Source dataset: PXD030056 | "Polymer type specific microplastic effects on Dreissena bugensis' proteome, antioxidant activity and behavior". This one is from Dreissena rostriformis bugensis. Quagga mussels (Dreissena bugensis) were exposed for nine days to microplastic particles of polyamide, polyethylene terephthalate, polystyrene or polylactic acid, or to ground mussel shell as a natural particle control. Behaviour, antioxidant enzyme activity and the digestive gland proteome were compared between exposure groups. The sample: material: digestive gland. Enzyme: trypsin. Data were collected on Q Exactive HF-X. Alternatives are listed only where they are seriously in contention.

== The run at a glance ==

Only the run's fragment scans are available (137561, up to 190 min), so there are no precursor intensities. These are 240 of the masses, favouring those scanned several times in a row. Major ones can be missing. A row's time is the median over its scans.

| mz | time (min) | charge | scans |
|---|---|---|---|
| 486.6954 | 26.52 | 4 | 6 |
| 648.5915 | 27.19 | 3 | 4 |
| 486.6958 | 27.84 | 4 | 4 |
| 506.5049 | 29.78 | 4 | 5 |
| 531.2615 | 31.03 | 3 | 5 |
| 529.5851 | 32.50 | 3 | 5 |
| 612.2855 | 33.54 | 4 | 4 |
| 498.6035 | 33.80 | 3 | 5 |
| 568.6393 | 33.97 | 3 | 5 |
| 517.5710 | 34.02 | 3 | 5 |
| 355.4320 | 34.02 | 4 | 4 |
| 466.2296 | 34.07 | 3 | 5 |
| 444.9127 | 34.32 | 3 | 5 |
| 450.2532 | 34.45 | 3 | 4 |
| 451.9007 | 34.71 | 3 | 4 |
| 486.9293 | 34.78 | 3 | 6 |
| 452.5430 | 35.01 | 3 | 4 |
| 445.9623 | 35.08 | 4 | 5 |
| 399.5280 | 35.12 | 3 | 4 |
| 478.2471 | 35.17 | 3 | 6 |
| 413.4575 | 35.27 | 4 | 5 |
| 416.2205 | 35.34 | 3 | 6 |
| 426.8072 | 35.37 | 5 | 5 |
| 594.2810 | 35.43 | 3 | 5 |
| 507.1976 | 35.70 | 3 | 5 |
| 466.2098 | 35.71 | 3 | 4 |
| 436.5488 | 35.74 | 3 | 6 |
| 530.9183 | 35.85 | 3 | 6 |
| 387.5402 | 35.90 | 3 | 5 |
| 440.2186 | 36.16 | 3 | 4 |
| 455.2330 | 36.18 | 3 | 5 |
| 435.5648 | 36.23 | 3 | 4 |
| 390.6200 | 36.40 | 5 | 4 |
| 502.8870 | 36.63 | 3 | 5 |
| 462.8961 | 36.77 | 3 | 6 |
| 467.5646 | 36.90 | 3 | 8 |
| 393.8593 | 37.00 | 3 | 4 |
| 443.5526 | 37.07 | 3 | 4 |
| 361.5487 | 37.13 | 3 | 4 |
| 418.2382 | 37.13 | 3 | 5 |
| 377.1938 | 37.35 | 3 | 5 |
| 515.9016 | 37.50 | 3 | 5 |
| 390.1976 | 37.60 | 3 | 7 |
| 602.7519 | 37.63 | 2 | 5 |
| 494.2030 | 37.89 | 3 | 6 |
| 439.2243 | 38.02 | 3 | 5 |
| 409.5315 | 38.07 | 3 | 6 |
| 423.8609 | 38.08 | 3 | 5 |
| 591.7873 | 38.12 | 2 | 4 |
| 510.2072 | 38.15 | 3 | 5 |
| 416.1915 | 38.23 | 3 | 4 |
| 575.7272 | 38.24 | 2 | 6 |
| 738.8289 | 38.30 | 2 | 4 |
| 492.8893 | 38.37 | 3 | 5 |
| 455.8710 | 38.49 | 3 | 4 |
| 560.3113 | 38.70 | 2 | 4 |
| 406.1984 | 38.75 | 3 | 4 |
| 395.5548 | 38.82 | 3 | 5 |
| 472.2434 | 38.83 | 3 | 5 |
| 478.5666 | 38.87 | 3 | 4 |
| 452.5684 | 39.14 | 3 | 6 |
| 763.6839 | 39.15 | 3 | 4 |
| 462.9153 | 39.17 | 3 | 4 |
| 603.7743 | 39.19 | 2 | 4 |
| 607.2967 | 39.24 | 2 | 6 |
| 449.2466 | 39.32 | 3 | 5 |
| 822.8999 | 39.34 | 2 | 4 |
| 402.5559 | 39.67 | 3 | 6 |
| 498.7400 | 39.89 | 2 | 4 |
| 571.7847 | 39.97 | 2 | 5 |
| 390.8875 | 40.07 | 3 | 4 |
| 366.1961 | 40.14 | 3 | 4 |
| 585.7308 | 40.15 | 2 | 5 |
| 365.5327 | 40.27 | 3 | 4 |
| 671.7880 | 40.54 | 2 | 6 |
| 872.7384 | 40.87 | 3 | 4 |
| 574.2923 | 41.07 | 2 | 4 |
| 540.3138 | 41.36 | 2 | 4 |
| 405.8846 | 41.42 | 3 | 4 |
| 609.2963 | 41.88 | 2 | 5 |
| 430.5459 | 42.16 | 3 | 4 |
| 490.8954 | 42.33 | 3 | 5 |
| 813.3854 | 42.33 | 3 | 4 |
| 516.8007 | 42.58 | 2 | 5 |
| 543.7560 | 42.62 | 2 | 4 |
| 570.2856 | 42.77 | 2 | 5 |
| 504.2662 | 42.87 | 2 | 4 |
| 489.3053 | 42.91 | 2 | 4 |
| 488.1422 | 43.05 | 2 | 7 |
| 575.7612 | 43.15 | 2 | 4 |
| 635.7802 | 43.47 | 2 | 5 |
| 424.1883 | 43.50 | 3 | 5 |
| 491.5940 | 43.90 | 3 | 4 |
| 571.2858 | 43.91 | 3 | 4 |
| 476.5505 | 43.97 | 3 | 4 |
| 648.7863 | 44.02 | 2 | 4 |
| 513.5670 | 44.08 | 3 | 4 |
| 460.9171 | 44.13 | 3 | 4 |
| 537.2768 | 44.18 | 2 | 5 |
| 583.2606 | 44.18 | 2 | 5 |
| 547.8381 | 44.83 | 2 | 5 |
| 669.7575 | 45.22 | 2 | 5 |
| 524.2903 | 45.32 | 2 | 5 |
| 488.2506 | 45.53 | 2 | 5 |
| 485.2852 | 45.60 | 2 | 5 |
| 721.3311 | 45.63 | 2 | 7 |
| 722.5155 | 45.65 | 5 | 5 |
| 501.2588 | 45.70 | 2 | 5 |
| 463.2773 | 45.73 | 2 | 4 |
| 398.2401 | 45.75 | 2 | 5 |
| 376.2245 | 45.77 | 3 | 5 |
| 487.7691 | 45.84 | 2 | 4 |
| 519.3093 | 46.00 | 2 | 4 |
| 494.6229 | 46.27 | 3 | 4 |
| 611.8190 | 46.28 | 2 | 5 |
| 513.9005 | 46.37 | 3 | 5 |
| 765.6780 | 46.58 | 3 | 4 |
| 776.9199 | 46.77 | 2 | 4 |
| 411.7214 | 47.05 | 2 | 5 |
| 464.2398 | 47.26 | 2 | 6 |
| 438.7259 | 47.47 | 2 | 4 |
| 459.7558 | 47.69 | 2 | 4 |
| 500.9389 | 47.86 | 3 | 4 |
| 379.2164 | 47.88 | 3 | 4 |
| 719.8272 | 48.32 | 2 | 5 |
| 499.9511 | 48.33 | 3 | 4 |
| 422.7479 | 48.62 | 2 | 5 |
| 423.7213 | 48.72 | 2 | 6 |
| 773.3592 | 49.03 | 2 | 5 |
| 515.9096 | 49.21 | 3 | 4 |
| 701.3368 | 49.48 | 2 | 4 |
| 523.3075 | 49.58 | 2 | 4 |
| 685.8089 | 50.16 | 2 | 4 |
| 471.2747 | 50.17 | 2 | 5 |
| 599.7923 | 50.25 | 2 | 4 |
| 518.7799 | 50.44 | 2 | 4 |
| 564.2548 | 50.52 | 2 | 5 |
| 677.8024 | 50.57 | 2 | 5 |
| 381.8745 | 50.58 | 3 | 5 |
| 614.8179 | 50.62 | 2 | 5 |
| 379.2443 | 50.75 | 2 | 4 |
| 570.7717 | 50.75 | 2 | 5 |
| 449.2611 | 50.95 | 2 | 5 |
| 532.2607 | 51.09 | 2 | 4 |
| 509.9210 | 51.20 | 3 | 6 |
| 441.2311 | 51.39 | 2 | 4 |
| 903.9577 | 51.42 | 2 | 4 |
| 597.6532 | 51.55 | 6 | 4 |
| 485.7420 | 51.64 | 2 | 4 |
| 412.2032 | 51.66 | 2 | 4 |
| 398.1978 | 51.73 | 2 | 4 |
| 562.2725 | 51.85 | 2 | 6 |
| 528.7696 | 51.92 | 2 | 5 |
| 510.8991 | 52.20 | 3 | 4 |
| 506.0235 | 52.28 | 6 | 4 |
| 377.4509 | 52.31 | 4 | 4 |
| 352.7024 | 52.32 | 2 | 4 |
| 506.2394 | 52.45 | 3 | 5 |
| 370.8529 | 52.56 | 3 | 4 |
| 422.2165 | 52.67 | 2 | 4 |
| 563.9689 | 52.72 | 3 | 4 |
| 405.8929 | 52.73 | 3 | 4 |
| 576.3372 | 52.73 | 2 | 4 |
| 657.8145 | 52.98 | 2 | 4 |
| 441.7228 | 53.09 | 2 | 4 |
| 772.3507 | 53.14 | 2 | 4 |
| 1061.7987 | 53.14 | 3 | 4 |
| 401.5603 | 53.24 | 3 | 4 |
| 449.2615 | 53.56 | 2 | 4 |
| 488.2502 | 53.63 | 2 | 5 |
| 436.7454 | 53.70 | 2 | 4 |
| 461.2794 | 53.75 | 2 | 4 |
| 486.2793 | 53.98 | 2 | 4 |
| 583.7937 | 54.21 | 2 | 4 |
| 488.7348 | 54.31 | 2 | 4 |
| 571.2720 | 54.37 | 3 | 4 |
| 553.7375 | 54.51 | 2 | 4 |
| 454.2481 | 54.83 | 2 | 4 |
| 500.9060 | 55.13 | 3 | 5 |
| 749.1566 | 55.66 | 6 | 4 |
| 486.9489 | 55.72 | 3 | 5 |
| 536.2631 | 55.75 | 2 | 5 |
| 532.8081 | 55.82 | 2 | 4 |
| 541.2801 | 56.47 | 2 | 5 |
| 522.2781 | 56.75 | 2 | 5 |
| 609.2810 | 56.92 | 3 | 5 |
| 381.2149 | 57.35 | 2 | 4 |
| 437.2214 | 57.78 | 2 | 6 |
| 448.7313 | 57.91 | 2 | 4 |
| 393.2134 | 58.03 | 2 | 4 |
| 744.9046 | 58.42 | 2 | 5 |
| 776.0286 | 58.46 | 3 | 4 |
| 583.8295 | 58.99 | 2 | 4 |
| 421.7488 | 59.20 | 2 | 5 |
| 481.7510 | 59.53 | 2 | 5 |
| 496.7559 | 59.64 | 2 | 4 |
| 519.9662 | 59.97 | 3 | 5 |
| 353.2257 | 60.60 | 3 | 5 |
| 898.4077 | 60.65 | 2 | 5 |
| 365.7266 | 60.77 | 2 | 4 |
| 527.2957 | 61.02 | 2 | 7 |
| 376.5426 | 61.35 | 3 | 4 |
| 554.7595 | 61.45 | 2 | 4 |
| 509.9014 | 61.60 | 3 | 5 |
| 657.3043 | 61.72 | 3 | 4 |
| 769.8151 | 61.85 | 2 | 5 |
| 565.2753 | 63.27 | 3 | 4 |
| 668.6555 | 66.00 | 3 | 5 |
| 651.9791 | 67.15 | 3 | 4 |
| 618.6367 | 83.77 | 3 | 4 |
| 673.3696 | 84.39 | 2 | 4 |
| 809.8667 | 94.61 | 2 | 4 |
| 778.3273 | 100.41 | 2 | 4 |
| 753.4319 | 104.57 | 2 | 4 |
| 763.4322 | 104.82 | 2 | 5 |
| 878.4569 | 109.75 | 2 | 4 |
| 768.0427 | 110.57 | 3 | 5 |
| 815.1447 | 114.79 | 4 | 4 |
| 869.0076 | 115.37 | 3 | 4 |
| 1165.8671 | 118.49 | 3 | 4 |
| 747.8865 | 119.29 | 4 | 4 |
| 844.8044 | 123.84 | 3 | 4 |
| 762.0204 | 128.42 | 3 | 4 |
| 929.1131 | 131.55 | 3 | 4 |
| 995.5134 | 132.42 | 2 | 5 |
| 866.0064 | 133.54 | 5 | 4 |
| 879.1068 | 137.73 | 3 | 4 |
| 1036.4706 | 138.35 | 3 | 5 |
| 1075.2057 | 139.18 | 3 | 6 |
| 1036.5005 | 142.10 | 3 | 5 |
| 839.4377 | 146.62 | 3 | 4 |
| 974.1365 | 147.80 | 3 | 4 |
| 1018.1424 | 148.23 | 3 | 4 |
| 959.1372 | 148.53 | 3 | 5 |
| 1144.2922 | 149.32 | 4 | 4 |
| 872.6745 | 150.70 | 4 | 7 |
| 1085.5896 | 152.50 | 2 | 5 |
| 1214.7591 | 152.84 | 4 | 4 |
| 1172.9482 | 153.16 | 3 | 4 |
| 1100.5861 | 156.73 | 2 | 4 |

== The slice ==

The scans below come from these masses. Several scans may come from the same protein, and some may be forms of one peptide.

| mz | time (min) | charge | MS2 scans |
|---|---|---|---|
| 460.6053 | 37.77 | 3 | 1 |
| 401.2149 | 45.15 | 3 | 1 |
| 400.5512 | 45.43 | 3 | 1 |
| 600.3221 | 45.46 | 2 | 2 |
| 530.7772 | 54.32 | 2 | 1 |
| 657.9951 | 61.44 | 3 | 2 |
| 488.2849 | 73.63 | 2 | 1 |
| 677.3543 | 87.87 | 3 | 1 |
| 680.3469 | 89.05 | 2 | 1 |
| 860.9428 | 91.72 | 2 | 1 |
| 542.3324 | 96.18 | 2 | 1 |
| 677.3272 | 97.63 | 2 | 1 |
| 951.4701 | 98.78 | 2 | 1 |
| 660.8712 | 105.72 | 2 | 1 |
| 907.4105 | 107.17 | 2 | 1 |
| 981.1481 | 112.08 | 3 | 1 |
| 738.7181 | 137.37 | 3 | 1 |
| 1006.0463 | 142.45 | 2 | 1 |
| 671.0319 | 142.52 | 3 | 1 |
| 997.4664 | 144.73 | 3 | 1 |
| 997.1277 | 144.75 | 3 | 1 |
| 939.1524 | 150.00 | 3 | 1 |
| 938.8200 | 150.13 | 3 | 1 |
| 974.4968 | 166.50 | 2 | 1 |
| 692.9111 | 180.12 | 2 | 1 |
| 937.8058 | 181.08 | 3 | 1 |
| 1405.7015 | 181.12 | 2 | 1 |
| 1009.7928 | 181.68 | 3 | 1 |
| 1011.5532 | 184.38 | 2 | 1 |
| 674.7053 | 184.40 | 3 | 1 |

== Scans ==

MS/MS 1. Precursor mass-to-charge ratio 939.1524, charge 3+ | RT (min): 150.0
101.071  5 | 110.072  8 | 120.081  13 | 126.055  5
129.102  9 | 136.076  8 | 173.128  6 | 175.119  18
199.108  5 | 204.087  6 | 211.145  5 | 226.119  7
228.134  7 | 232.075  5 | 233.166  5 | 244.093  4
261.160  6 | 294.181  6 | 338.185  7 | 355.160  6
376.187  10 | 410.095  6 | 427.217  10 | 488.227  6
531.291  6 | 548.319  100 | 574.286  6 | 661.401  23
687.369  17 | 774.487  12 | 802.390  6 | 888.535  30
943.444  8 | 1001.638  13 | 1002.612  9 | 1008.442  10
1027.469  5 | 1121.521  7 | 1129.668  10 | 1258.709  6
Leading candidate: LFDPTLDQQSGPQEEQLNLIPIYR via the M+1 peak
Posterior probability: 98%
Protein: CFAP61 dimerisation domain-containing protein (DPMN_101906, A0A9D4LIB0, Dreissena polymorpha)
Explained peaks: 101.071 = imm Q; 120.081 = imm F; 136.076 = imm Y; 175.119 = y1; 199.108 = int. PT; 211.145 = int. IP; 226.119 = int. PQ; 228.134 = int. LN; 233.166 = a2; 244.093 = int. DQ; 261.160 = b2; 338.185 = y2; 355.160 = int. PQE; 376.187 = b3; 427.217 = int. DPTL; 531.291 = y4-NH3; 548.319 = y4; 574.286 = b5; 661.401 = y5; 687.369 = b6; 774.487 = y6; 802.390 = b7; 888.535 = y7; 1129.668 = y9; 1258.709 = y10

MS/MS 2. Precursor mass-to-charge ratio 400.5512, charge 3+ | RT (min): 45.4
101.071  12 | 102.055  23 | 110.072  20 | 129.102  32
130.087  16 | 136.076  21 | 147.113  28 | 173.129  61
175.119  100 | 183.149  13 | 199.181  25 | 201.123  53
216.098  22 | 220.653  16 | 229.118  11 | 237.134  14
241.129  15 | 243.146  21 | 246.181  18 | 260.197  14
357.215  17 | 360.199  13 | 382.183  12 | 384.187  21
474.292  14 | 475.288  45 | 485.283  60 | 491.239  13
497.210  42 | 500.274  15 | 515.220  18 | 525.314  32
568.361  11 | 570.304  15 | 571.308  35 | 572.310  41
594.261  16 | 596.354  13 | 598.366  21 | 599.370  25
Leading candidate: ENRDPITNLK
Posterior probability: 90%
Protein: pyruvate dehydrogenase (acetyl-transferring) (DPMN_043277, A0A9D4HXP1, Dreissena polymorpha)
Explained peaks: 102.055 = a1; 129.102 = y1-H2O; 130.087 = y1-NH3; 147.113 = y1; 216.098 = a2; 260.197 = y2; 357.215 = y3-NH3; 382.183 = b3-H2O; 475.288 = y4; 497.210 = b4-H2O; 515.220 = b4; 594.261 = b5-H2O

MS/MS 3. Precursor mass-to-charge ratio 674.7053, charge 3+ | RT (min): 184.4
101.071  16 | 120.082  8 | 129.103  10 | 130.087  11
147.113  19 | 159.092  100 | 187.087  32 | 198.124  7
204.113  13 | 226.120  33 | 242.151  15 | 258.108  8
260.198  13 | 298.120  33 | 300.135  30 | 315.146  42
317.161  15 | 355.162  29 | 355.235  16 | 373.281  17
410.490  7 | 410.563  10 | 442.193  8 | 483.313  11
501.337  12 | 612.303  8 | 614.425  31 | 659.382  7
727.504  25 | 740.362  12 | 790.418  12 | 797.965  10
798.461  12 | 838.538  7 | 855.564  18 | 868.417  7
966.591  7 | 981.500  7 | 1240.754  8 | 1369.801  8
Leading candidate: (ac)-AWQPQESGLQQILQLLK
Posterior probability: 99%
Protein: Importin N-terminal domain-containing protein (DPMN_081712, A0A9D3Y6T4, Dreissena polymorpha)
Explained peaks: 101.071 = imm Q; 129.103 = y1-H2O; 130.087 = y1-NH3; 147.113 = y1; 159.092 = imm W; 198.124 = int. QP-CO; 226.120 = int. QP; 242.151 = int. LQ; 258.108 = int. QE; 260.198 = y2; 300.135 = b2; 315.146 = int. WQ; 355.162 = int. PQE; 355.235 = int. QIL; 373.281 = y3; 442.193 = int. PQES; 501.337 = y4; 612.303 = int. PQESGL; 614.425 = y5; 727.504 = y6; 797.965 = y14++; 798.461 = y14++ isotope; 838.538 = y7-NH3; 855.564 = y7; 966.591 = y8-NH3; 1240.754 = y11; 1369.801 = y12

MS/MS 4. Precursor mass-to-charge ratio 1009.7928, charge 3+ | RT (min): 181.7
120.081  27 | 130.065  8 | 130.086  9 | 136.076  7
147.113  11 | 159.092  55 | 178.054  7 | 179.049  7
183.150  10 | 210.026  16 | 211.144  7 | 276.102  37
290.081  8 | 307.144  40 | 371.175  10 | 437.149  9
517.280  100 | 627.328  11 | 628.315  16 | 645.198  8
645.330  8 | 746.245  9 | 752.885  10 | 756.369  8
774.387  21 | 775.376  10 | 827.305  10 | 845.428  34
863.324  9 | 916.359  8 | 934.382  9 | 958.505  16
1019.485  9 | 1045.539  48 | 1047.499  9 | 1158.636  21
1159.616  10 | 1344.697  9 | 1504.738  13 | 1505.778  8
Leading candidate: TTDDDDTVALEAC(cam)EFWLSLAEQPIC(cam)K
Posterior probability: 90%
Protein: Importin N-terminal domain-containing protein (DPMN_081712, A0A9D3Y6T4, Dreissena polymorpha)
Explained peaks: 120.081 = imm F; 130.086 = y1-NH3; 147.113 = y1; 159.092 = imm W; 183.150 = int. PI-CO; 211.144 = int. PI; 290.081 = int. C(cam)E; 307.144 = y2; 371.175 = int. PIC(cam); 437.149 = int. C(cam)EF; 517.280 = y4; 628.315 = y5-NH3; 645.198 = b6-H2O; 645.330 = y5; 746.245 = b7-H2O; 756.369 = y6-H2O; 774.387 = y6; 845.428 = y7; 863.324 = b8; 916.359 = b9-H2O; 934.382 = b9; 958.505 = y8; 1045.539 = y9; 1047.499 = y17++; 1158.636 = y10; 1344.697 = y11

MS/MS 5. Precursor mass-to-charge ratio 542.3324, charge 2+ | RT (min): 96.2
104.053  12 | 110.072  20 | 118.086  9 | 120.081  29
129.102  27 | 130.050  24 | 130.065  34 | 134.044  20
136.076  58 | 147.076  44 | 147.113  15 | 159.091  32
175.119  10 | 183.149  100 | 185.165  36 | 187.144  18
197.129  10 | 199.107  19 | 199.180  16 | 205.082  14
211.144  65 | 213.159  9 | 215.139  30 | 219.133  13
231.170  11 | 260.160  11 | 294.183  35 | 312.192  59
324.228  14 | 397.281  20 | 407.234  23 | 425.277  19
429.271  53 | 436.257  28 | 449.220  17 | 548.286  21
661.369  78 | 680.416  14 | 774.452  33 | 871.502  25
Leading candidate: LVPILVNGMK
Posterior probability: 99%
Protein: Importin N-terminal domain-containing protein (DPMN_081712, A0A9D3Y6T4, Dreissena polymorpha)
Explained peaks: 104.053 = imm M; 129.102 = y1-H2O; 147.113 = y1; 185.165 = a2; 213.159 = b2; 324.228 = int. PIL; 436.257 = y8++; 449.220 = y4; 548.286 = y5; 661.369 = y6; 774.452 = y7; 871.502 = y8

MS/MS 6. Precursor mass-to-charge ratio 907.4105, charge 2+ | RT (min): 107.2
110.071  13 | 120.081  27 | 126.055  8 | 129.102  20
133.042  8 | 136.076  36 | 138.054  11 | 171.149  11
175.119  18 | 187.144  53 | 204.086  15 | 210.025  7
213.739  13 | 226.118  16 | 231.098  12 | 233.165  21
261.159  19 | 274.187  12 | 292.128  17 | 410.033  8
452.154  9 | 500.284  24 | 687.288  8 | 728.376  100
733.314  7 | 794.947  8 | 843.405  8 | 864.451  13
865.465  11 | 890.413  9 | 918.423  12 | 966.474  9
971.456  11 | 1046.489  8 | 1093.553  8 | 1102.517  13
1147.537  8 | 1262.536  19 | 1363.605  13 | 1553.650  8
Leading candidate: FLYQC(cam)MQDPMPEVR
Posterior probability: 99%
Protein: Importin N-terminal domain-containing protein (DPMN_081712, A0A9D3Y6T4, Dreissena polymorpha)
Explained peaks: 120.081 = imm F; 133.042 = imm C(cam); 136.076 = imm Y; 175.119 = y1; 233.165 = a2; 261.159 = b2; 274.187 = y2; 292.128 = int. YQ; 500.284 = y4; 687.288 = y11-NH3++; 728.376 = y6; 843.405 = y7; 971.456 = y8; 1102.517 = y9; 1262.536 = y10; 1553.650 = y12

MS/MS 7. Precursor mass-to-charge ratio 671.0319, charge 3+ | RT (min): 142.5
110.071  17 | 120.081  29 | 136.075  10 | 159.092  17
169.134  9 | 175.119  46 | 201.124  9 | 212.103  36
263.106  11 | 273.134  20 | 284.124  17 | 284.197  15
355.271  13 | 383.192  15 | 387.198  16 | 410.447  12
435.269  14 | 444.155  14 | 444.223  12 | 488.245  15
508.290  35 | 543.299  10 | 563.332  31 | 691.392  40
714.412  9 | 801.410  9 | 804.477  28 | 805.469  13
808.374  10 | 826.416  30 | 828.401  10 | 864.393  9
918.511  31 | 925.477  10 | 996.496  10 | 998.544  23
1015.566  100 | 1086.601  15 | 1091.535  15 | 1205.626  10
Leading candidate: LGLVC(cam)PGEVAPNLQQFIR
Posterior probability: 99%
Protein: Importin N-terminal domain-containing protein (DPMN_081712, A0A9D3Y6T4, Dreissena polymorpha)
Explained peaks: 120.081 = imm F; 175.119 = y1; 212.103 = int. PN; 284.124 = int. PGE; 284.197 = b3; 383.192 = int. PGEV; 435.269 = y3; 444.155 = int. C(cam)PGE; 508.290 = y8++; 543.299 = b5; 563.332 = y4; 691.392 = y5; 804.477 = y6; 826.416 = b8; 918.511 = y7; 925.477 = b9; 998.544 = y8-NH3; 1015.566 = y8; 1086.601 = y9

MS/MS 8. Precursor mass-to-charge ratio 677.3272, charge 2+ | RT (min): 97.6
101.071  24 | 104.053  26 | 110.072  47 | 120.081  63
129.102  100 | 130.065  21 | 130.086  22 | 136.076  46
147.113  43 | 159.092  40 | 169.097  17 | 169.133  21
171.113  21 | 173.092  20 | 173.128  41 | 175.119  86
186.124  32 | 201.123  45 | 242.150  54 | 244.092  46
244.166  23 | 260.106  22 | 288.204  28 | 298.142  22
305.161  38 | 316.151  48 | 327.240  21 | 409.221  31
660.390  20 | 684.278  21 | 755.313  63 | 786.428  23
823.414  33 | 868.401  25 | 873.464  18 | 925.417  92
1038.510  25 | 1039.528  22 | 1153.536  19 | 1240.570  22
Leading candidate: ISDLGLAC(cam)DFSR
Posterior probability: 99%
Protein: G protein-coupled receptor kinase (DPMN_008200, A0A9D4MVN8, Dreissena polymorpha)
Explained peaks: 120.081 = imm F; 171.113 = int. LG; 173.128 = a2; 175.119 = y1; 201.123 = b2; 242.150 = int. GLA; 298.142 = b3-H2O; 316.151 = b3; 409.221 = y3; 684.278 = y5; 755.313 = y6; 868.401 = y7; 925.417 = y8; 1038.510 = y9; 1153.536 = y10; 1240.570 = y11

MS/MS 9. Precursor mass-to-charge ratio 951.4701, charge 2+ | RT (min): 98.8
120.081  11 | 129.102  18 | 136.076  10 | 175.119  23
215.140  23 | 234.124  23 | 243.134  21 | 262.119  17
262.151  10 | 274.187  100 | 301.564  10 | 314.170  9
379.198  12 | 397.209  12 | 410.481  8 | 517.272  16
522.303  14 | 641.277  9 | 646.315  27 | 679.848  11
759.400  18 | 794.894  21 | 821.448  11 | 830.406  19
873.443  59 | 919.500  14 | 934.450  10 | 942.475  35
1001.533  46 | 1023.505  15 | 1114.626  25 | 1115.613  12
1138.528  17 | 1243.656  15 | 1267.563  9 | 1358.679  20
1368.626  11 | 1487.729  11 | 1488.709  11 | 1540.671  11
Leading candidate: ELATEDELKNIEQDVR
Posterior probability: 90%
Protein: pyruvate dehydrogenase (acetyl-transferring) (DPMN_043277, A0A9D4HXP1, Dreissena polymorpha)
Explained peaks: 175.119 = y1; 215.140 = a2; 243.134 = b2; 274.187 = y2; 314.170 = b3; 397.209 = b4-H2O; 517.272 = y4; 641.277 = b6-H2O; 646.315 = y5; 679.848 = y11++; 759.400 = y6; 794.894 = y13++; 830.406 = y14++; 873.443 = y7; 942.475 = prec-H2O++; 1001.533 = y8; 1114.626 = y9; 1243.656 = y10; 1358.679 = y11; 1487.729 = y12

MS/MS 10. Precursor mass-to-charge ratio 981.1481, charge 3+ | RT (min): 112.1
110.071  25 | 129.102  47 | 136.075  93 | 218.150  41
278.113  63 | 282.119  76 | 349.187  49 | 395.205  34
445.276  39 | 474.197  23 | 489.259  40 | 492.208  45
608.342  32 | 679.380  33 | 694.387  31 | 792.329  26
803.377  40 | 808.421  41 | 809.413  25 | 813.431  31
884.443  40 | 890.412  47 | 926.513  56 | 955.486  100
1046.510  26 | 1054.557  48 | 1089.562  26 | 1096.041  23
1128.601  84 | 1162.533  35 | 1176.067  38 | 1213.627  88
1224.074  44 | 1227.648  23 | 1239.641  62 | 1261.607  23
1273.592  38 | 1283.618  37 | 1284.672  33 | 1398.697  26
Leading candidate: KPNVC(cam)LTLYGDGAANQGQVFEAYNIAK
Posterior probability: 90%
Protein: pyruvate dehydrogenase (acetyl-transferring) (DPMN_043277, A0A9D4HXP1, Dreissena polymorpha)
Explained peaks: 129.102 = y1-H2O; 136.075 = imm Y; 218.150 = y2; 278.113 = int. YN; 445.276 = y4; 608.342 = y5; 679.380 = y6; 808.421 = y7; 813.431 = b7; 926.513 = b8; 955.486 = y8; 1054.557 = y9; 1089.562 = b9; 1128.601 = b10-H2O; 1239.641 = y11; 1261.607 = b11

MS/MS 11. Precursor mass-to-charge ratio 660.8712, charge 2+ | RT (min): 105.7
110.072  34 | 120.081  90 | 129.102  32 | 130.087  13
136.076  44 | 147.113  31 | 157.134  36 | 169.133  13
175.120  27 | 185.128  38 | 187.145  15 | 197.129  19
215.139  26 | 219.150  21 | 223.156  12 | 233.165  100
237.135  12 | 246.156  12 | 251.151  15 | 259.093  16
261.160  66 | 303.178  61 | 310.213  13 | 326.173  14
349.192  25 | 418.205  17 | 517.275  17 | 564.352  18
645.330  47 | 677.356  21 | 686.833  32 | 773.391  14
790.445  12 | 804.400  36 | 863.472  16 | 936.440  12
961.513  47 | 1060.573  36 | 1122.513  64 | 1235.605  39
Leading candidate: LFVGNLNTIAMK
Posterior probability: 99%
Protein: RRM domain-containing protein (DPMN_173404, A0A9D4IFG8, Dreissena polymorpha)
Explained peaks: 120.081 = imm F; 129.102 = y1-H2O; 130.087 = y1-NH3; 147.113 = y1; 233.165 = a2; 261.160 = b2; 349.192 = y3; 418.205 = int. FVGN; 677.356 = y6; 790.445 = y7; 961.513 = y9; 1060.573 = y10

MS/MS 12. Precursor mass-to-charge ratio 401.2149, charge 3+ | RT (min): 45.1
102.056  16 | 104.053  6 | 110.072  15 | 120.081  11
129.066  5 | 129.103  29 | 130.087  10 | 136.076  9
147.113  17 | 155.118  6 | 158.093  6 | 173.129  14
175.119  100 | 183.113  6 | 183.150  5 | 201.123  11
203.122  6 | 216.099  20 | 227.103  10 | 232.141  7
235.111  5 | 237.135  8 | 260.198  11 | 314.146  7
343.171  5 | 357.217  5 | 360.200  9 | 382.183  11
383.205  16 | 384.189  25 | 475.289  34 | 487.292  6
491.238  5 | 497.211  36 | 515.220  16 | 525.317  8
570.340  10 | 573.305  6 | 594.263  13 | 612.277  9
Leading candidate: ENRDPITNLK via the M+2 peak
Posterior probability: 85%
Other candidates: ENRDPITN(deam)LK via the M+1 peak (confidence 5%)
Either deamidation, or the instrument picked a heavier isotope.
Protein: pyruvate dehydrogenase (acetyl-transferring) (DPMN_043277, A0A9D4HXP1, Dreissena polymorpha)
Explained peaks under the best match: 102.056 = a1; 129.103 = y1-H2O; 130.087 = y1-NH3; 147.113 = y1; 216.099 = a2; 260.198 = y2; 357.217 = y3-NH3; 382.183 = b3-H2O; 475.289 = y4; 497.211 = b4-H2O; 515.220 = b4; 594.263 = b5-H2O; 612.277 = b5

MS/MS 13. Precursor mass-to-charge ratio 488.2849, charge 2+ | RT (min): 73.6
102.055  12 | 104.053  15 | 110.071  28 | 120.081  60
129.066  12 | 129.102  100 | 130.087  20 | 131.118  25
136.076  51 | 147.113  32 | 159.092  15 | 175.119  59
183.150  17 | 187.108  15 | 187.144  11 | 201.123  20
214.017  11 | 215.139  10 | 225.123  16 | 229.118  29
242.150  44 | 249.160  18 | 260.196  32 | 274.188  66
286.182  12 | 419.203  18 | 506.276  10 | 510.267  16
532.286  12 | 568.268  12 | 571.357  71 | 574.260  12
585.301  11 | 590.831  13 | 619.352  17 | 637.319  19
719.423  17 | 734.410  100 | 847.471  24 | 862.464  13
Leading candidate: IQYPISVR
Posterior probability: 99%
Protein: DSL domain-containing protein (DPMN_023725, A0A9D4LQ84, Dreissena polymorpha)
Explained peaks: 136.076 = imm Y; 175.119 = y1; 225.123 = b2-NH3; 242.150 = b2; 274.188 = y2; 286.182 = y5++; 571.357 = y5

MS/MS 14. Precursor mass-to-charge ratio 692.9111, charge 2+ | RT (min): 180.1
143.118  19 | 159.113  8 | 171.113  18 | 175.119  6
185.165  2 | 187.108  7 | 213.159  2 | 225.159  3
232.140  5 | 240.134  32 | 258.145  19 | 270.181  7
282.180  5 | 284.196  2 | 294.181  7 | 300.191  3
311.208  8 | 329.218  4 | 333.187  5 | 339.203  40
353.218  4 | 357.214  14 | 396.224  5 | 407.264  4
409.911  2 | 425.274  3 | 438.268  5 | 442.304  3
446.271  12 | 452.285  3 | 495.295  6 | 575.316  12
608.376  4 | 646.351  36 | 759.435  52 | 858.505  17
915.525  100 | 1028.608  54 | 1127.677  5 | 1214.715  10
Leading candidate: GISVLGVLAELTGR
Posterior probability: 99%
Protein: pyruvate dehydrogenase (acetyl-transferring) (DPMN_043277, A0A9D4HXP1, Dreissena polymorpha)
Explained peaks: 143.118 = a2; 159.113 = int. SV-CO; 171.113 = b2; 175.119 = y1; 185.165 = int. VL-CO; 187.108 = int. SV; 213.159 = int. VL; 232.140 = y2; 240.134 = b3-H2O; 258.145 = b3; 270.181 = int. VLG; 282.180 = int. ISV-H2O; 284.196 = int. VLA; 300.191 = int. ISV; 329.218 = a4; 333.187 = y3; 339.203 = b4-H2O; 357.214 = b4; 446.271 = y4; 452.285 = b5-H2O; 575.316 = y5; 608.376 = b7-H2O; 646.351 = y6; 759.435 = y7; 858.505 = y8; 915.525 = y9; 1028.608 = y10; 1127.677 = y11; 1214.715 = y12

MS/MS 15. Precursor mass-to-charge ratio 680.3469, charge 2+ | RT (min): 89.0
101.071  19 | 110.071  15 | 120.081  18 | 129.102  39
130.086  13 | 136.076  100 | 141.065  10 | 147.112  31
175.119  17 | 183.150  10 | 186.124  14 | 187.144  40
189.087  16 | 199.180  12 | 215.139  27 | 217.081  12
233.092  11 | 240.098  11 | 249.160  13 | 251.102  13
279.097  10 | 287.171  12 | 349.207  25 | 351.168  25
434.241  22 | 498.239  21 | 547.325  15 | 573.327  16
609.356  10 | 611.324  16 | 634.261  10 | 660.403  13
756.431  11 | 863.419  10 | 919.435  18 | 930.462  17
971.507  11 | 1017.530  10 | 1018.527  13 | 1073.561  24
Leading candidate: TLVDPEMPLSEK via the M+1 peak
Posterior probability: 75%
Other candidates: anything else (confidence 25%)
Protein: CFAP61 dimerisation domain-containing protein (DPMN_101906, A0A9D4LIB0, Dreissena polymorpha), if the peptide is right
Explained peaks: 129.102 = y1-H2O; 130.086 = y1-NH3; 147.112 = y1; 187.144 = a2; 215.139 = b2; 573.327 = y5; 930.462 = y8

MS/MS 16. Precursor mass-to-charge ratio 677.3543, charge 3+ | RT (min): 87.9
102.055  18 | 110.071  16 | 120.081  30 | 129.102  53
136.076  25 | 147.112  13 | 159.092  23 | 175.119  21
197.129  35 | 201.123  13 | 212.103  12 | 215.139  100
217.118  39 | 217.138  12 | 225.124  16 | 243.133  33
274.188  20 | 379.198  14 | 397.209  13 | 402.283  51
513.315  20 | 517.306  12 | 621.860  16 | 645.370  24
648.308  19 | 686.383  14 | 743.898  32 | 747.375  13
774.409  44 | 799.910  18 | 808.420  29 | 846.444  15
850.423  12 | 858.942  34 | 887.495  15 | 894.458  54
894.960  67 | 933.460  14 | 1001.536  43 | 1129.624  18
Relative to scan 9, the neutral mass is about 128.12 Da heavier. Shared peaks include scan 9's b2. Shifted by that mass, divided by the ion's charge: scan 9's y7 to 1001.536 (y8 here), y8 to 1129.624 (y9 here), y11++ to 743.898 (y12++ here), y13++ to 858.942 (y14++ here), y14++ to 894.458 (y15++ here).
Leading candidate: ELATEDELKNIEQDVRK
Posterior probability: 99%
Protein: pyruvate dehydrogenase (acetyl-transferring) (DPMN_043277, A0A9D4HXP1, Dreissena polymorpha)
Explained peaks: 102.055 = a1; 129.102 = y1-H2O; 147.112 = y1; 215.139 = a2; 225.124 = b2-H2O; 243.133 = b2; 379.198 = y6-NH3++; 397.209 = b4-H2O; 402.283 = y3; 517.306 = y4; 621.860 = y10++; 645.370 = y5; 686.383 = y11++; 743.898 = y12++; 774.409 = y6; 799.910 = y13-NH3++; 808.420 = y13++; 850.423 = y14-NH3++; 858.942 = y14++; 887.495 = y7; 894.458 = y15++; 894.960 = y15++ isotope; 933.460 = b16-H2O++; 1001.536 = y8; 1129.624 = y9

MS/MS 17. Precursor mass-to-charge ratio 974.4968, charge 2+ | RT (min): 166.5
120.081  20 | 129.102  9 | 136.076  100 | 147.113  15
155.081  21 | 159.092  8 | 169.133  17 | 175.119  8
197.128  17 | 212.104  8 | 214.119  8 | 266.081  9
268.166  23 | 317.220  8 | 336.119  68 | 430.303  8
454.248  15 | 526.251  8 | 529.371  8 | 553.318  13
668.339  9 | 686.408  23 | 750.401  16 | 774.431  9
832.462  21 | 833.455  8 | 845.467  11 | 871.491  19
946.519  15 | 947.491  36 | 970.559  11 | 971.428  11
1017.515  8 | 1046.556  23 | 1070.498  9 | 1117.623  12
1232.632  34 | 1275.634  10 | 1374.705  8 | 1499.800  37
Leading candidate: GDYIPGIWVDGMDVLAVK
Posterior probability: 99%
Protein: pyruvate dehydrogenase (acetyl-transferring) (DPMN_043277, A0A9D4HXP1, Dreissena polymorpha)
Explained peaks: 129.102 = y1-H2O; 136.076 = imm Y; 147.113 = y1; 155.081 = int. PG; 159.092 = imm W; 268.166 = int. IPG; 317.220 = y3; 336.119 = b3; 430.303 = y4; 454.248 = int. PGIW; 529.371 = y5; 553.318 = int. PGIWV; 668.339 = int. PGIWVD; 750.401 = y14++; 832.462 = y8; 947.491 = y9; 1046.556 = y10; 1232.632 = y11; 1499.800 = y14

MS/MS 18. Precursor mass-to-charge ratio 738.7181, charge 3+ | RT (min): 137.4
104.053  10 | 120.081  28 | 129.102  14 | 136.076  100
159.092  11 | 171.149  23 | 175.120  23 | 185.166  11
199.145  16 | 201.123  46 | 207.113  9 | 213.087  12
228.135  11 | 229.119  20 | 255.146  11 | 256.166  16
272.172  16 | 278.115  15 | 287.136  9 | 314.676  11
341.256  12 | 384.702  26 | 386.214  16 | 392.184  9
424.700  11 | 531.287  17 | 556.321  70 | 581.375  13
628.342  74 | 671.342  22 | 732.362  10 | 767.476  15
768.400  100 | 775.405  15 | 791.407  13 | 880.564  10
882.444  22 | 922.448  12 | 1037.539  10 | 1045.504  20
Leading candidate: none found

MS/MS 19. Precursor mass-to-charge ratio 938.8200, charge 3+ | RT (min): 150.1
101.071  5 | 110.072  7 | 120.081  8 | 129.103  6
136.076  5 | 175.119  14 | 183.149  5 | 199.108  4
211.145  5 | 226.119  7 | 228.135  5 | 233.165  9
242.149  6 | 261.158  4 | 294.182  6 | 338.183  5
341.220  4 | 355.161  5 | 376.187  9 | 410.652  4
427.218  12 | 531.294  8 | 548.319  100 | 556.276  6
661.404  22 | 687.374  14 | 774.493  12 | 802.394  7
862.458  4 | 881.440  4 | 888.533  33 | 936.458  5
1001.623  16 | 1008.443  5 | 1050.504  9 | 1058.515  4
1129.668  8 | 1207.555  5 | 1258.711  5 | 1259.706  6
Leading candidate: LFDPTLDQQSGPQEEQLNLIPIYR
Posterior probability: 90%
Protein: CFAP61 dimerisation domain-containing protein (DPMN_101906, A0A9D4LIB0, Dreissena polymorpha)
Explained peaks: 101.071 = imm Q; 120.081 = imm F; 136.076 = imm Y; 175.119 = y1; 183.149 = int. IP-CO; 199.108 = int. PT; 211.145 = int. IP; 226.119 = int. PQ; 228.135 = int. LN; 233.165 = a2; 242.149 = int. QL; 261.158 = b2; 338.183 = y2; 341.220 = int. LNL; 355.161 = int. PQE; 376.187 = b3; 427.218 = int. DPTL; 531.294 = y4-NH3; 548.319 = y4; 556.276 = b5-H2O; 661.404 = y5; 687.374 = b6; 774.493 = y6; 802.394 = b7; 888.533 = y7; 1001.623 = y8; 1058.515 = b9; 1129.668 = y9; 1258.711 = y10; 1259.706 = y10 isotope

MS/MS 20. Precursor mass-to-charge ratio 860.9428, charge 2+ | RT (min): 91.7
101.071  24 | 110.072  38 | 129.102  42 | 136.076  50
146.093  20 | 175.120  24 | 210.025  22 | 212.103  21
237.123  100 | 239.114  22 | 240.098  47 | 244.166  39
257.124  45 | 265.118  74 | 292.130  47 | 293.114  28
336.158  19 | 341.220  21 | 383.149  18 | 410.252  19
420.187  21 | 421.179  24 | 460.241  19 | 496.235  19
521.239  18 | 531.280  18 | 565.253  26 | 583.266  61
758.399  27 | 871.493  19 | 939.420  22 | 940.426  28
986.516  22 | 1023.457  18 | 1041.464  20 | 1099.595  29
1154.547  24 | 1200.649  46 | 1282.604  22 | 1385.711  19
Leading candidate: TYAGQTLDINIASEPK
Posterior probability: 99%
Protein: RRM domain-containing protein (DPMN_173404, A0A9D4IFG8, Dreissena polymorpha)
Explained peaks: 101.071 = imm Q; 129.102 = y1-H2O; 136.076 = imm Y; 237.123 = a2; 244.166 = y2; 257.124 = int. AGQ; 265.118 = b2; 292.130 = int. YAG; 336.158 = b3; 341.220 = int. INI; 420.187 = int. YAGQ; 460.241 = y4; 521.239 = b5; 531.280 = y5; 758.399 = y7; 871.493 = y8; 986.516 = y9; 1099.595 = y10; 1200.649 = y11; 1385.711 = y13

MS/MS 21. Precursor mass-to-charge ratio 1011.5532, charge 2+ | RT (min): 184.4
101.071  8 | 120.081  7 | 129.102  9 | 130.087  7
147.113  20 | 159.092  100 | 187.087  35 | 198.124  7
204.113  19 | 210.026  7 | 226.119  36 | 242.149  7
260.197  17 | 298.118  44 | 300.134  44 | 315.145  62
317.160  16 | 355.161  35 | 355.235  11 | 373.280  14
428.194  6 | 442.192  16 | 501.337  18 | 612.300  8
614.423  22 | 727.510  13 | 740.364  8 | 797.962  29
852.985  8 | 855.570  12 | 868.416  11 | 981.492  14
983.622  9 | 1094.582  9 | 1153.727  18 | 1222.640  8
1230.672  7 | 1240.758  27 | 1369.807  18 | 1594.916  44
Same neutral mass as scan 3, at another charge and at about the same time. The peaks in common include scan 3's y3, y4, y5, y6, y7, y11, y12 and y14++.
Leading candidate: (ac)-AWQPQESGLQQILQLLK
Posterior probability: 99%
Protein: Importin N-terminal domain-containing protein (DPMN_081712, A0A9D3Y6T4, Dreissena polymorpha)
Explained peaks: 101.071 = imm Q; 129.102 = y1-H2O; 130.087 = y1-NH3; 147.113 = y1; 159.092 = imm W; 198.124 = int. QP-CO; 226.119 = int. QP; 242.149 = int. LQ; 260.197 = y2; 300.134 = b2; 315.145 = int. WQ; 355.161 = int. PQE; 355.235 = int. QIL; 373.280 = y3; 428.194 = b3; 442.192 = int. PQES; 501.337 = y4; 612.300 = int. PQESGL; 614.423 = y5; 727.510 = y6; 797.962 = y14++; 852.985 = y15-H2O++; 855.570 = y7; 983.622 = y8; 1153.727 = y10; 1240.758 = y11; 1369.807 = y12; 1594.916 = y14

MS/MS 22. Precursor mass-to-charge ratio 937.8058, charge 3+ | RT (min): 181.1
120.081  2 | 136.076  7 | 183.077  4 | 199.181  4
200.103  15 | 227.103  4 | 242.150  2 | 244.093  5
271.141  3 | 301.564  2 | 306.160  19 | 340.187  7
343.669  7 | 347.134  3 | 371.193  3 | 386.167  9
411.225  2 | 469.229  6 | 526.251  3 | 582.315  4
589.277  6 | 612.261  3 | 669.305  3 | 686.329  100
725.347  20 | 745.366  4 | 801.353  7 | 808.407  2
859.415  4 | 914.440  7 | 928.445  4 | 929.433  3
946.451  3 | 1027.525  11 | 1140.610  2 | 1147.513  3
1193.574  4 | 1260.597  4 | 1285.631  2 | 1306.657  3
Leading candidate: AQADPELP(ox)LEELYNAIIIDPPADMR via the M+1 peak
Posterior probability: 75%
Other candidates: anything else (confidence 25%)
Protein: pyruvate dehydrogenase (acetyl-transferring) (DPMN_043277, A0A9D4HXP1, Dreissena polymorpha), if the peptide is right
Explained peaks: 136.076 = imm Y; 183.077 = b2-NH3; 200.103 = b2; 227.103 = int. PE; 271.141 = b3; 306.160 = y2; 340.187 = int. PEL; 343.669 = y6++; 386.167 = b4; 589.277 = y5; 612.261 = b6; 669.305 = y6-NH3; 686.329 = y6; 725.347 = b7; 801.353 = y7; 914.440 = y8; 1027.525 = y9; 1140.610 = y10

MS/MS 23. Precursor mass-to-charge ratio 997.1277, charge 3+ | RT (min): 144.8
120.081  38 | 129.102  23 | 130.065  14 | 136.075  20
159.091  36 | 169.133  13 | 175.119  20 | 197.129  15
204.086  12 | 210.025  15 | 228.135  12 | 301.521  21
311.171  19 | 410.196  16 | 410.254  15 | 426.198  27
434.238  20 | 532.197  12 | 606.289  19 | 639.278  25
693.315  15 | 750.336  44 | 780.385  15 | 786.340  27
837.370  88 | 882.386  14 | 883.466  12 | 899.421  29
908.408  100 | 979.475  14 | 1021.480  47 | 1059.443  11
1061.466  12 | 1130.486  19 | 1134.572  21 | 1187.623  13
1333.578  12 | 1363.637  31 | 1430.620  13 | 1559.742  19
Leading candidate: GHESEVFIC(cam)AWNPVNDLLASGSGDSTAR
Posterior probability: 99%
Protein: Uncharacterized protein (DPMN_141974, A0A9D4JLS3, Dreissena polymorpha)
Explained peaks: 120.081 = imm F; 159.091 = imm W; 169.133 = int. PV-CO; 175.119 = y1; 197.129 = int. PV; 311.171 = int. NPV; 426.198 = int. PVND; 434.238 = y4; 532.197 = int. C(cam)AWN; 606.289 = y6; 639.278 = b6; 693.315 = y7; 750.336 = y8; 780.385 = y16++; 786.340 = b7; 837.370 = y9; 899.421 = b8; 908.408 = y10; 1021.480 = y11; 1059.443 = b9; 1130.486 = b10; 1134.572 = y12; 1363.637 = y14; 1430.620 = b12; 1559.742 = y16

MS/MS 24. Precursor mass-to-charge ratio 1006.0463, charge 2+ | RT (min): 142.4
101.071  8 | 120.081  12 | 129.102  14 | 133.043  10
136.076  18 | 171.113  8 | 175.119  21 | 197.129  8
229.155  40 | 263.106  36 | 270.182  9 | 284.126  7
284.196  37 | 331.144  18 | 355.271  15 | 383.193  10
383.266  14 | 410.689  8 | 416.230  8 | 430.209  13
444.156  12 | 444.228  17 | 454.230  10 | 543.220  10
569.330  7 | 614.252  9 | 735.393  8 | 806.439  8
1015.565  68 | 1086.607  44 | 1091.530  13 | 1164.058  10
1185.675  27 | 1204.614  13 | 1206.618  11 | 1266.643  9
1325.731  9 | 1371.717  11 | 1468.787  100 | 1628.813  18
Same neutral mass as scan 7, in a different charge state and at about the same time. Recurring here: that scan's b3, y1, y8 and y9.
Leading candidate: LGLVC(cam)PGEVAPNLQQFIR
Posterior probability: 99%
Protein: Importin N-terminal domain-containing protein (DPMN_081712, A0A9D3Y6T4, Dreissena polymorpha)
Explained peaks: 101.071 = imm Q; 120.081 = imm F; 133.043 = imm C(cam); 171.113 = b2; 175.119 = y1; 270.182 = int. GLV; 284.126 = int. PGE; 284.196 = b3; 355.271 = a4; 383.193 = int. PGEV; 383.266 = b4; 430.209 = int. GLVC(cam); 444.156 = int. C(cam)PGE; 454.230 = int. PGEVA; 1015.565 = y8; 1086.607 = y9; 1185.675 = y10; 1468.787 = y13; 1628.813 = y14

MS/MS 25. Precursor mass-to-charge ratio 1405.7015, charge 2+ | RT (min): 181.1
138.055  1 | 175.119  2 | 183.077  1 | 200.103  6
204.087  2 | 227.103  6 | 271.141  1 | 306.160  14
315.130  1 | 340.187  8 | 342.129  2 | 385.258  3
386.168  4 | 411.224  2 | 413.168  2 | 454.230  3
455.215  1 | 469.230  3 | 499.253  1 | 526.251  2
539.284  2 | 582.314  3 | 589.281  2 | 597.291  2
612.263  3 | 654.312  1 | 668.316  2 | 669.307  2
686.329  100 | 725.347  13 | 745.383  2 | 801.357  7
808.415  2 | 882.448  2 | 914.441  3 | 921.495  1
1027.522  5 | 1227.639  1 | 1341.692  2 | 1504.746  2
Leading candidate: AQADPELP(ox)LEELYNAIIIDPPADMR
Posterior probability: 99%
Protein: pyruvate dehydrogenase (acetyl-transferring) (DPMN_043277, A0A9D4HXP1, Dreissena polymorpha)
Explained peaks: 175.119 = y1; 183.077 = b2-NH3; 200.103 = b2; 227.103 = int. PE; 271.141 = b3; 306.160 = y2; 315.130 = int. QAD; 340.187 = int. PEL; 342.129 = int. DPE; 386.168 = b4; 413.168 = int. ADPE; 455.215 = int. DPEL; 589.281 = y5; 612.263 = b6; 668.316 = y6-H2O; 669.307 = y6-NH3; 686.329 = y6; 725.347 = b7; 801.357 = y7; 914.441 = y8; 1027.522 = y9

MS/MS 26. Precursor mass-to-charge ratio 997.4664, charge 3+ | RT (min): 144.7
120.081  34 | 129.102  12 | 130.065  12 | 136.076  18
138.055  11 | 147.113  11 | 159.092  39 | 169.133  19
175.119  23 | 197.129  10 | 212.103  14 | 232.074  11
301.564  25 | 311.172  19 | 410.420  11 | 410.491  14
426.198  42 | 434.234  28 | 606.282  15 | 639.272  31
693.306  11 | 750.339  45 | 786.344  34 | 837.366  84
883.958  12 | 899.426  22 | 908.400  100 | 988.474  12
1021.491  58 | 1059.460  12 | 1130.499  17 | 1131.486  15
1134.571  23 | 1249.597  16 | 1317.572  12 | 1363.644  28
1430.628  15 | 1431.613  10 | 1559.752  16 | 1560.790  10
Leading candidate: GHESEVFIC(cam)AWNPVNDLLASGSGDSTAR via the M+1 peak
Posterior probability: 98%
Protein: Uncharacterized protein (DPMN_141974, A0A9D4JLS3, Dreissena polymorpha)
Explained peaks: 120.081 = imm F; 159.092 = imm W; 169.133 = int. PV-CO; 175.119 = y1; 197.129 = int. PV; 212.103 = int. NP; 232.074 = int. C(cam)A; 311.172 = int. NPV; 426.198 = int. PVND; 434.234 = y4; 606.282 = y6; 639.272 = b6; 693.306 = y7; 750.339 = y8; 786.344 = b7; 837.366 = y9; 899.426 = b8; 908.400 = y10; 1021.491 = y11; 1059.460 = b9; 1130.499 = b10; 1134.571 = y12; 1249.597 = y13; 1363.644 = y14; 1430.628 = b12; 1559.752 = y16

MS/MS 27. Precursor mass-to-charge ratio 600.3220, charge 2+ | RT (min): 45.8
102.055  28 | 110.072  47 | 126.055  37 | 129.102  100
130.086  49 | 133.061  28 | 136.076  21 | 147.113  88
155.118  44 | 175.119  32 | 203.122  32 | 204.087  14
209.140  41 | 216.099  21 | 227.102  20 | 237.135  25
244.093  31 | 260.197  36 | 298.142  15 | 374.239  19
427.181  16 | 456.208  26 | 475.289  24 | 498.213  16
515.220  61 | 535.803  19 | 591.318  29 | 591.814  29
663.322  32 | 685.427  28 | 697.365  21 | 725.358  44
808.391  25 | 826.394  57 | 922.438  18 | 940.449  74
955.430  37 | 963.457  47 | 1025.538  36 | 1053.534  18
Same neutral mass as scan 2, at another charge and at about the same time. The peaks in common include scan 2's b4, y1, y2 and y4.
Leading candidate: ENRDPITNLK
Posterior probability: 99%
Protein: pyruvate dehydrogenase (acetyl-transferring) (DPMN_043277, A0A9D4HXP1, Dreissena polymorpha)
Explained peaks: 102.055 = a1; 129.102 = y1-H2O; 130.086 = y1-NH3; 147.113 = y1; 216.099 = a2; 244.093 = b2; 260.197 = y2; 374.239 = y3; 475.289 = y4; 515.220 = b4; 535.803 = y9++; 591.318 = prec-H2O++; 591.814 = prec-NH3++; 685.427 = y6; 697.365 = a6; 725.358 = b6; 808.391 = b7-H2O; 922.438 = b8-H2O; 940.449 = b8; 1025.538 = a9; 1053.534 = b9

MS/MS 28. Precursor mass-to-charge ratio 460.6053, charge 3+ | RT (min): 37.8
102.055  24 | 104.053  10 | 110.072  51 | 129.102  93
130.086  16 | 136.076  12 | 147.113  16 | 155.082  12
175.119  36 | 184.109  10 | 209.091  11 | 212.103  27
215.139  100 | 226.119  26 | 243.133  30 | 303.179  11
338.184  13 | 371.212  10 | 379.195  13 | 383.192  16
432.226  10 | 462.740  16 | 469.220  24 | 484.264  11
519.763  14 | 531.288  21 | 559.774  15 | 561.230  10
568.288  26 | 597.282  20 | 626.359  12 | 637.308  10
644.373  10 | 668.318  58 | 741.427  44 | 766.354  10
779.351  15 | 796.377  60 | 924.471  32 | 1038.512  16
Leading candidate: KPGLDKPLVEQR
Posterior probability: 99%
Protein: CFAP61 dimerisation domain-containing protein (DPMN_101906, A0A9D4LIB0, Dreissena polymorpha)
Explained peaks: 102.055 = imm E; 175.119 = y1; 303.179 = y2; 371.212 = y6++; 432.226 = y3; 484.264 = y8-NH3++; 531.288 = y4; 626.359 = y11++; 644.373 = y5; 741.427 = y6
Probably co-isolated: LEPNKQAQMYR (3+, m/z 459.90): 243.133 = b2; 338.184 = y2; 469.220 = y3; 597.282 = y4; 668.318 = y5; 796.377 = y6; 924.471 = y7; 1038.512 = y8

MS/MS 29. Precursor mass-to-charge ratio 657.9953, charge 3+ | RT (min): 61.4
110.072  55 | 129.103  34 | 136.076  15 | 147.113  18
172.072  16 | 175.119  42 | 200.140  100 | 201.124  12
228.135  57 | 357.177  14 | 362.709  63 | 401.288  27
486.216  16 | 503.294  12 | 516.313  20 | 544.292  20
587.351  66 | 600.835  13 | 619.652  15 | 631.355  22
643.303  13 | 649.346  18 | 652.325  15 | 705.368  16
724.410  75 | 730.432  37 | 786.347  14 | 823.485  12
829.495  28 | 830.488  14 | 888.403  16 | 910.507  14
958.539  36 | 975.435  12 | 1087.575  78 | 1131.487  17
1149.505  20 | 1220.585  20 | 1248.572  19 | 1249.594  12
Leading candidate: SLIYGSEYETNQGELLR
Posterior probability: 65%
Other candidates: anything else (confidence 35%)
Protein: Short-chain collagen C4-like (DPMN_193633, A0A9D3Y136, Dreissena polymorpha), if the peptide is right
Explained peaks: 136.076 = imm Y; 175.119 = y1; 201.124 = b2; 401.288 = y3; 587.351 = y5; 652.325 = prec-NH3+++

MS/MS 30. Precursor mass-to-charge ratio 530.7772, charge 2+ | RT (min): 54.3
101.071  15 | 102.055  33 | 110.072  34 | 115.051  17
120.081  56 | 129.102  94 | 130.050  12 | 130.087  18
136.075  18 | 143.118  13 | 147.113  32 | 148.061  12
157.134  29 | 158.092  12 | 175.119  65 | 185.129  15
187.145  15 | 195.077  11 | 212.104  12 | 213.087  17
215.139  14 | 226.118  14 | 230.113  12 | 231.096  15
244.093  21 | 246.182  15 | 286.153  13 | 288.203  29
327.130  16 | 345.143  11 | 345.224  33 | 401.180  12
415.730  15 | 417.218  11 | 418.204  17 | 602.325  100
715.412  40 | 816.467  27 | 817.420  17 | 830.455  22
Leading candidate: GGETLALNER via the M+1 peak
Posterior probability: 99%
Protein: G protein-coupled receptor kinase (DPMN_008200, A0A9D4MVN8, Dreissena polymorpha)
Explained peaks: 102.055 = imm E; 115.051 = b2; 158.092 = y1-NH3; 175.119 = y1; 244.093 = b3; 286.153 = y2-H2O; 327.130 = b4-H2O; 345.143 = b4; 401.180 = y3-NH3; 418.204 = y3; 602.325 = y5; 715.412 = y6; 816.467 = y7

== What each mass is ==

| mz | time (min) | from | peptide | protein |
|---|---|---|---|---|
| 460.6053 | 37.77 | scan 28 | KPGLDKPLVEQR | CFAP61 dimerisation domain-containing protein (A0A9D4LIB0) |
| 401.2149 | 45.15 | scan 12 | ENRDPITNLK via the M+2 peak | pyruvate dehydrogenase (acetyl-transferring) (A0A9D4HXP1) |
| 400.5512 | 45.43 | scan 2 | ENRDPITNLK | pyruvate dehydrogenase (acetyl-transferring) (A0A9D4HXP1) |
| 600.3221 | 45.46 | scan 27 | ENRDPITNLK | pyruvate dehydrogenase (acetyl-transferring) (A0A9D4HXP1) |
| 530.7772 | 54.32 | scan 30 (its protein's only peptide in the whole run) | GGETLALNER via the M+1 peak | G protein-coupled receptor kinase (A0A9D4MVN8) (rests on one peptide) |
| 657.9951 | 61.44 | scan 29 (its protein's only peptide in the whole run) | SLIYGSEYETNQGELLR (uncertain) | Short-chain collagen C4-like (A0A9D3Y136), if the peptide is right (rests on one peptide) |
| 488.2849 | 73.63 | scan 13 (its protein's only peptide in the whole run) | IQYPISVR | DSL domain-containing protein (A0A9D4LQ84) (rests on one peptide) |
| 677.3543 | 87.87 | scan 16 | ELATEDELKNIEQDVRK | pyruvate dehydrogenase (acetyl-transferring) (A0A9D4HXP1) |
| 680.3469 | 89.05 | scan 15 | TLVDPEMPLSEK via the M+1 peak (uncertain) | CFAP61 dimerisation domain-containing protein (A0A9D4LIB0), if the peptide is right |
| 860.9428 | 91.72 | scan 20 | TYAGQTLDINIASEPK | RRM domain-containing protein (A0A9D4IFG8) |
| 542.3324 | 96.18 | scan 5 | LVPILVNGMK | Importin N-terminal domain-containing protein (A0A9D3Y6T4) |
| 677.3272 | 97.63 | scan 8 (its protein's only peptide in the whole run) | ISDLGLAC(cam)DFSR | G protein-coupled receptor kinase (A0A9D4MVN8) (rests on one peptide) |
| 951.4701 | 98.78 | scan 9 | ELATEDELKNIEQDVR | pyruvate dehydrogenase (acetyl-transferring) (A0A9D4HXP1) |
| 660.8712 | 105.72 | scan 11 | LFVGNLNTIAMK | RRM domain-containing protein (A0A9D4IFG8) |
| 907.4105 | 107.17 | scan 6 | FLYQC(cam)MQDPMPEVR | Importin N-terminal domain-containing protein (A0A9D3Y6T4) |
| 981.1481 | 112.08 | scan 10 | KPNVC(cam)LTLYGDGAANQGQVFEAYNIAK | pyruvate dehydrogenase (acetyl-transferring) (A0A9D4HXP1) |
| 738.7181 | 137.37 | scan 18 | no label | - |
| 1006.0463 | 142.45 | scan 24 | LGLVC(cam)PGEVAPNLQQFIR | Importin N-terminal domain-containing protein (A0A9D3Y6T4) |
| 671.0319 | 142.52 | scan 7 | LGLVC(cam)PGEVAPNLQQFIR | Importin N-terminal domain-containing protein (A0A9D3Y6T4) |
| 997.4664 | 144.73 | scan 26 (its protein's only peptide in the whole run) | GHESEVFIC(cam)AWNPVNDLLASGSGDSTAR via the M+1 peak | Uncharacterized protein (A0A9D4JLS3) (rests on one peptide) |
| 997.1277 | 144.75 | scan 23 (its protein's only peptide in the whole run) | GHESEVFIC(cam)AWNPVNDLLASGSGDSTAR | Uncharacterized protein (A0A9D4JLS3) (rests on one peptide) |
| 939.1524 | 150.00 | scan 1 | LFDPTLDQQSGPQEEQLNLIPIYR via the M+1 peak | CFAP61 dimerisation domain-containing protein (A0A9D4LIB0) |
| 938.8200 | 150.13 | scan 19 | LFDPTLDQQSGPQEEQLNLIPIYR | CFAP61 dimerisation domain-containing protein (A0A9D4LIB0) |
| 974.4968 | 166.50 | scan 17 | GDYIPGIWVDGMDVLAVK | pyruvate dehydrogenase (acetyl-transferring) (A0A9D4HXP1) |
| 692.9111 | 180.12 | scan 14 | GISVLGVLAELTGR | pyruvate dehydrogenase (acetyl-transferring) (A0A9D4HXP1) |
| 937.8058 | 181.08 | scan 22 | AQADPELP(ox)LEELYNAIIIDPPADMR via the M+1 peak (uncertain) | pyruvate dehydrogenase (acetyl-transferring) (A0A9D4HXP1), if the peptide is right |
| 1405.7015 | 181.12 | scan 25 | AQADPELP(ox)LEELYNAIIIDPPADMR | pyruvate dehydrogenase (acetyl-transferring) (A0A9D4HXP1) |
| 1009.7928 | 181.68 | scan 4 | TTDDDDTVALEAC(cam)EFWLSLAEQPIC(cam)K | Importin N-terminal domain-containing protein (A0A9D3Y6T4) |
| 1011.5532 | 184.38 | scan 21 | (ac)-AWQPQESGLQQILQLLK | Importin N-terminal domain-containing protein (A0A9D3Y6T4) |
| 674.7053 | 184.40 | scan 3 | (ac)-AWQPQESGLQQILQLLK | Importin N-terminal domain-containing protein (A0A9D3Y6T4) |

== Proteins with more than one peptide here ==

- Scans 1, 19 and 28: 2 peptides of CFAP61 dimerisation domain-containing protein (DPMN_101906, A0A9D4LIB0, Dreissena polymorpha). These scans cover residues 24-47 and 67-78 of its 482 residues. Scan 15 may belong here too.
- Scans 2, 9, 10, 12, 14, 16, 17, 25 and 27: 7 peptides of pyruvate dehydrogenase (acetyl-transferring) (DPMN_043277, A0A9D4HXP1, Dreissena polymorpha). These scans cover residues 25-38, 83-109, 143-160, 208-217, 224-240 and 249-273 of its 287 residues. Scan 22 may belong here too.
- Scans 3, 4, 5, 6, 7, 21 and 24: 5 peptides of Importin N-terminal domain-containing protein (DPMN_081712, A0A9D3Y6T4, Dreissena polymorpha). These scans cover residues 2-18, 262-287, 297-306, 674-687 and 781-798 of its 922 residues.
- Scans 8 and 30: 2 peptides of G protein-coupled receptor kinase (DPMN_008200, A0A9D4MVN8, Dreissena polymorpha). These scans cover residues 171-180 and 274-285 of its 350 residues.
- Scans 11 and 20: 2 peptides of RRM domain-containing protein (DPMN_173404, A0A9D4IFG8, Dreissena polymorpha). These scans cover residues 102-113 and 158-173 of its 363 residues.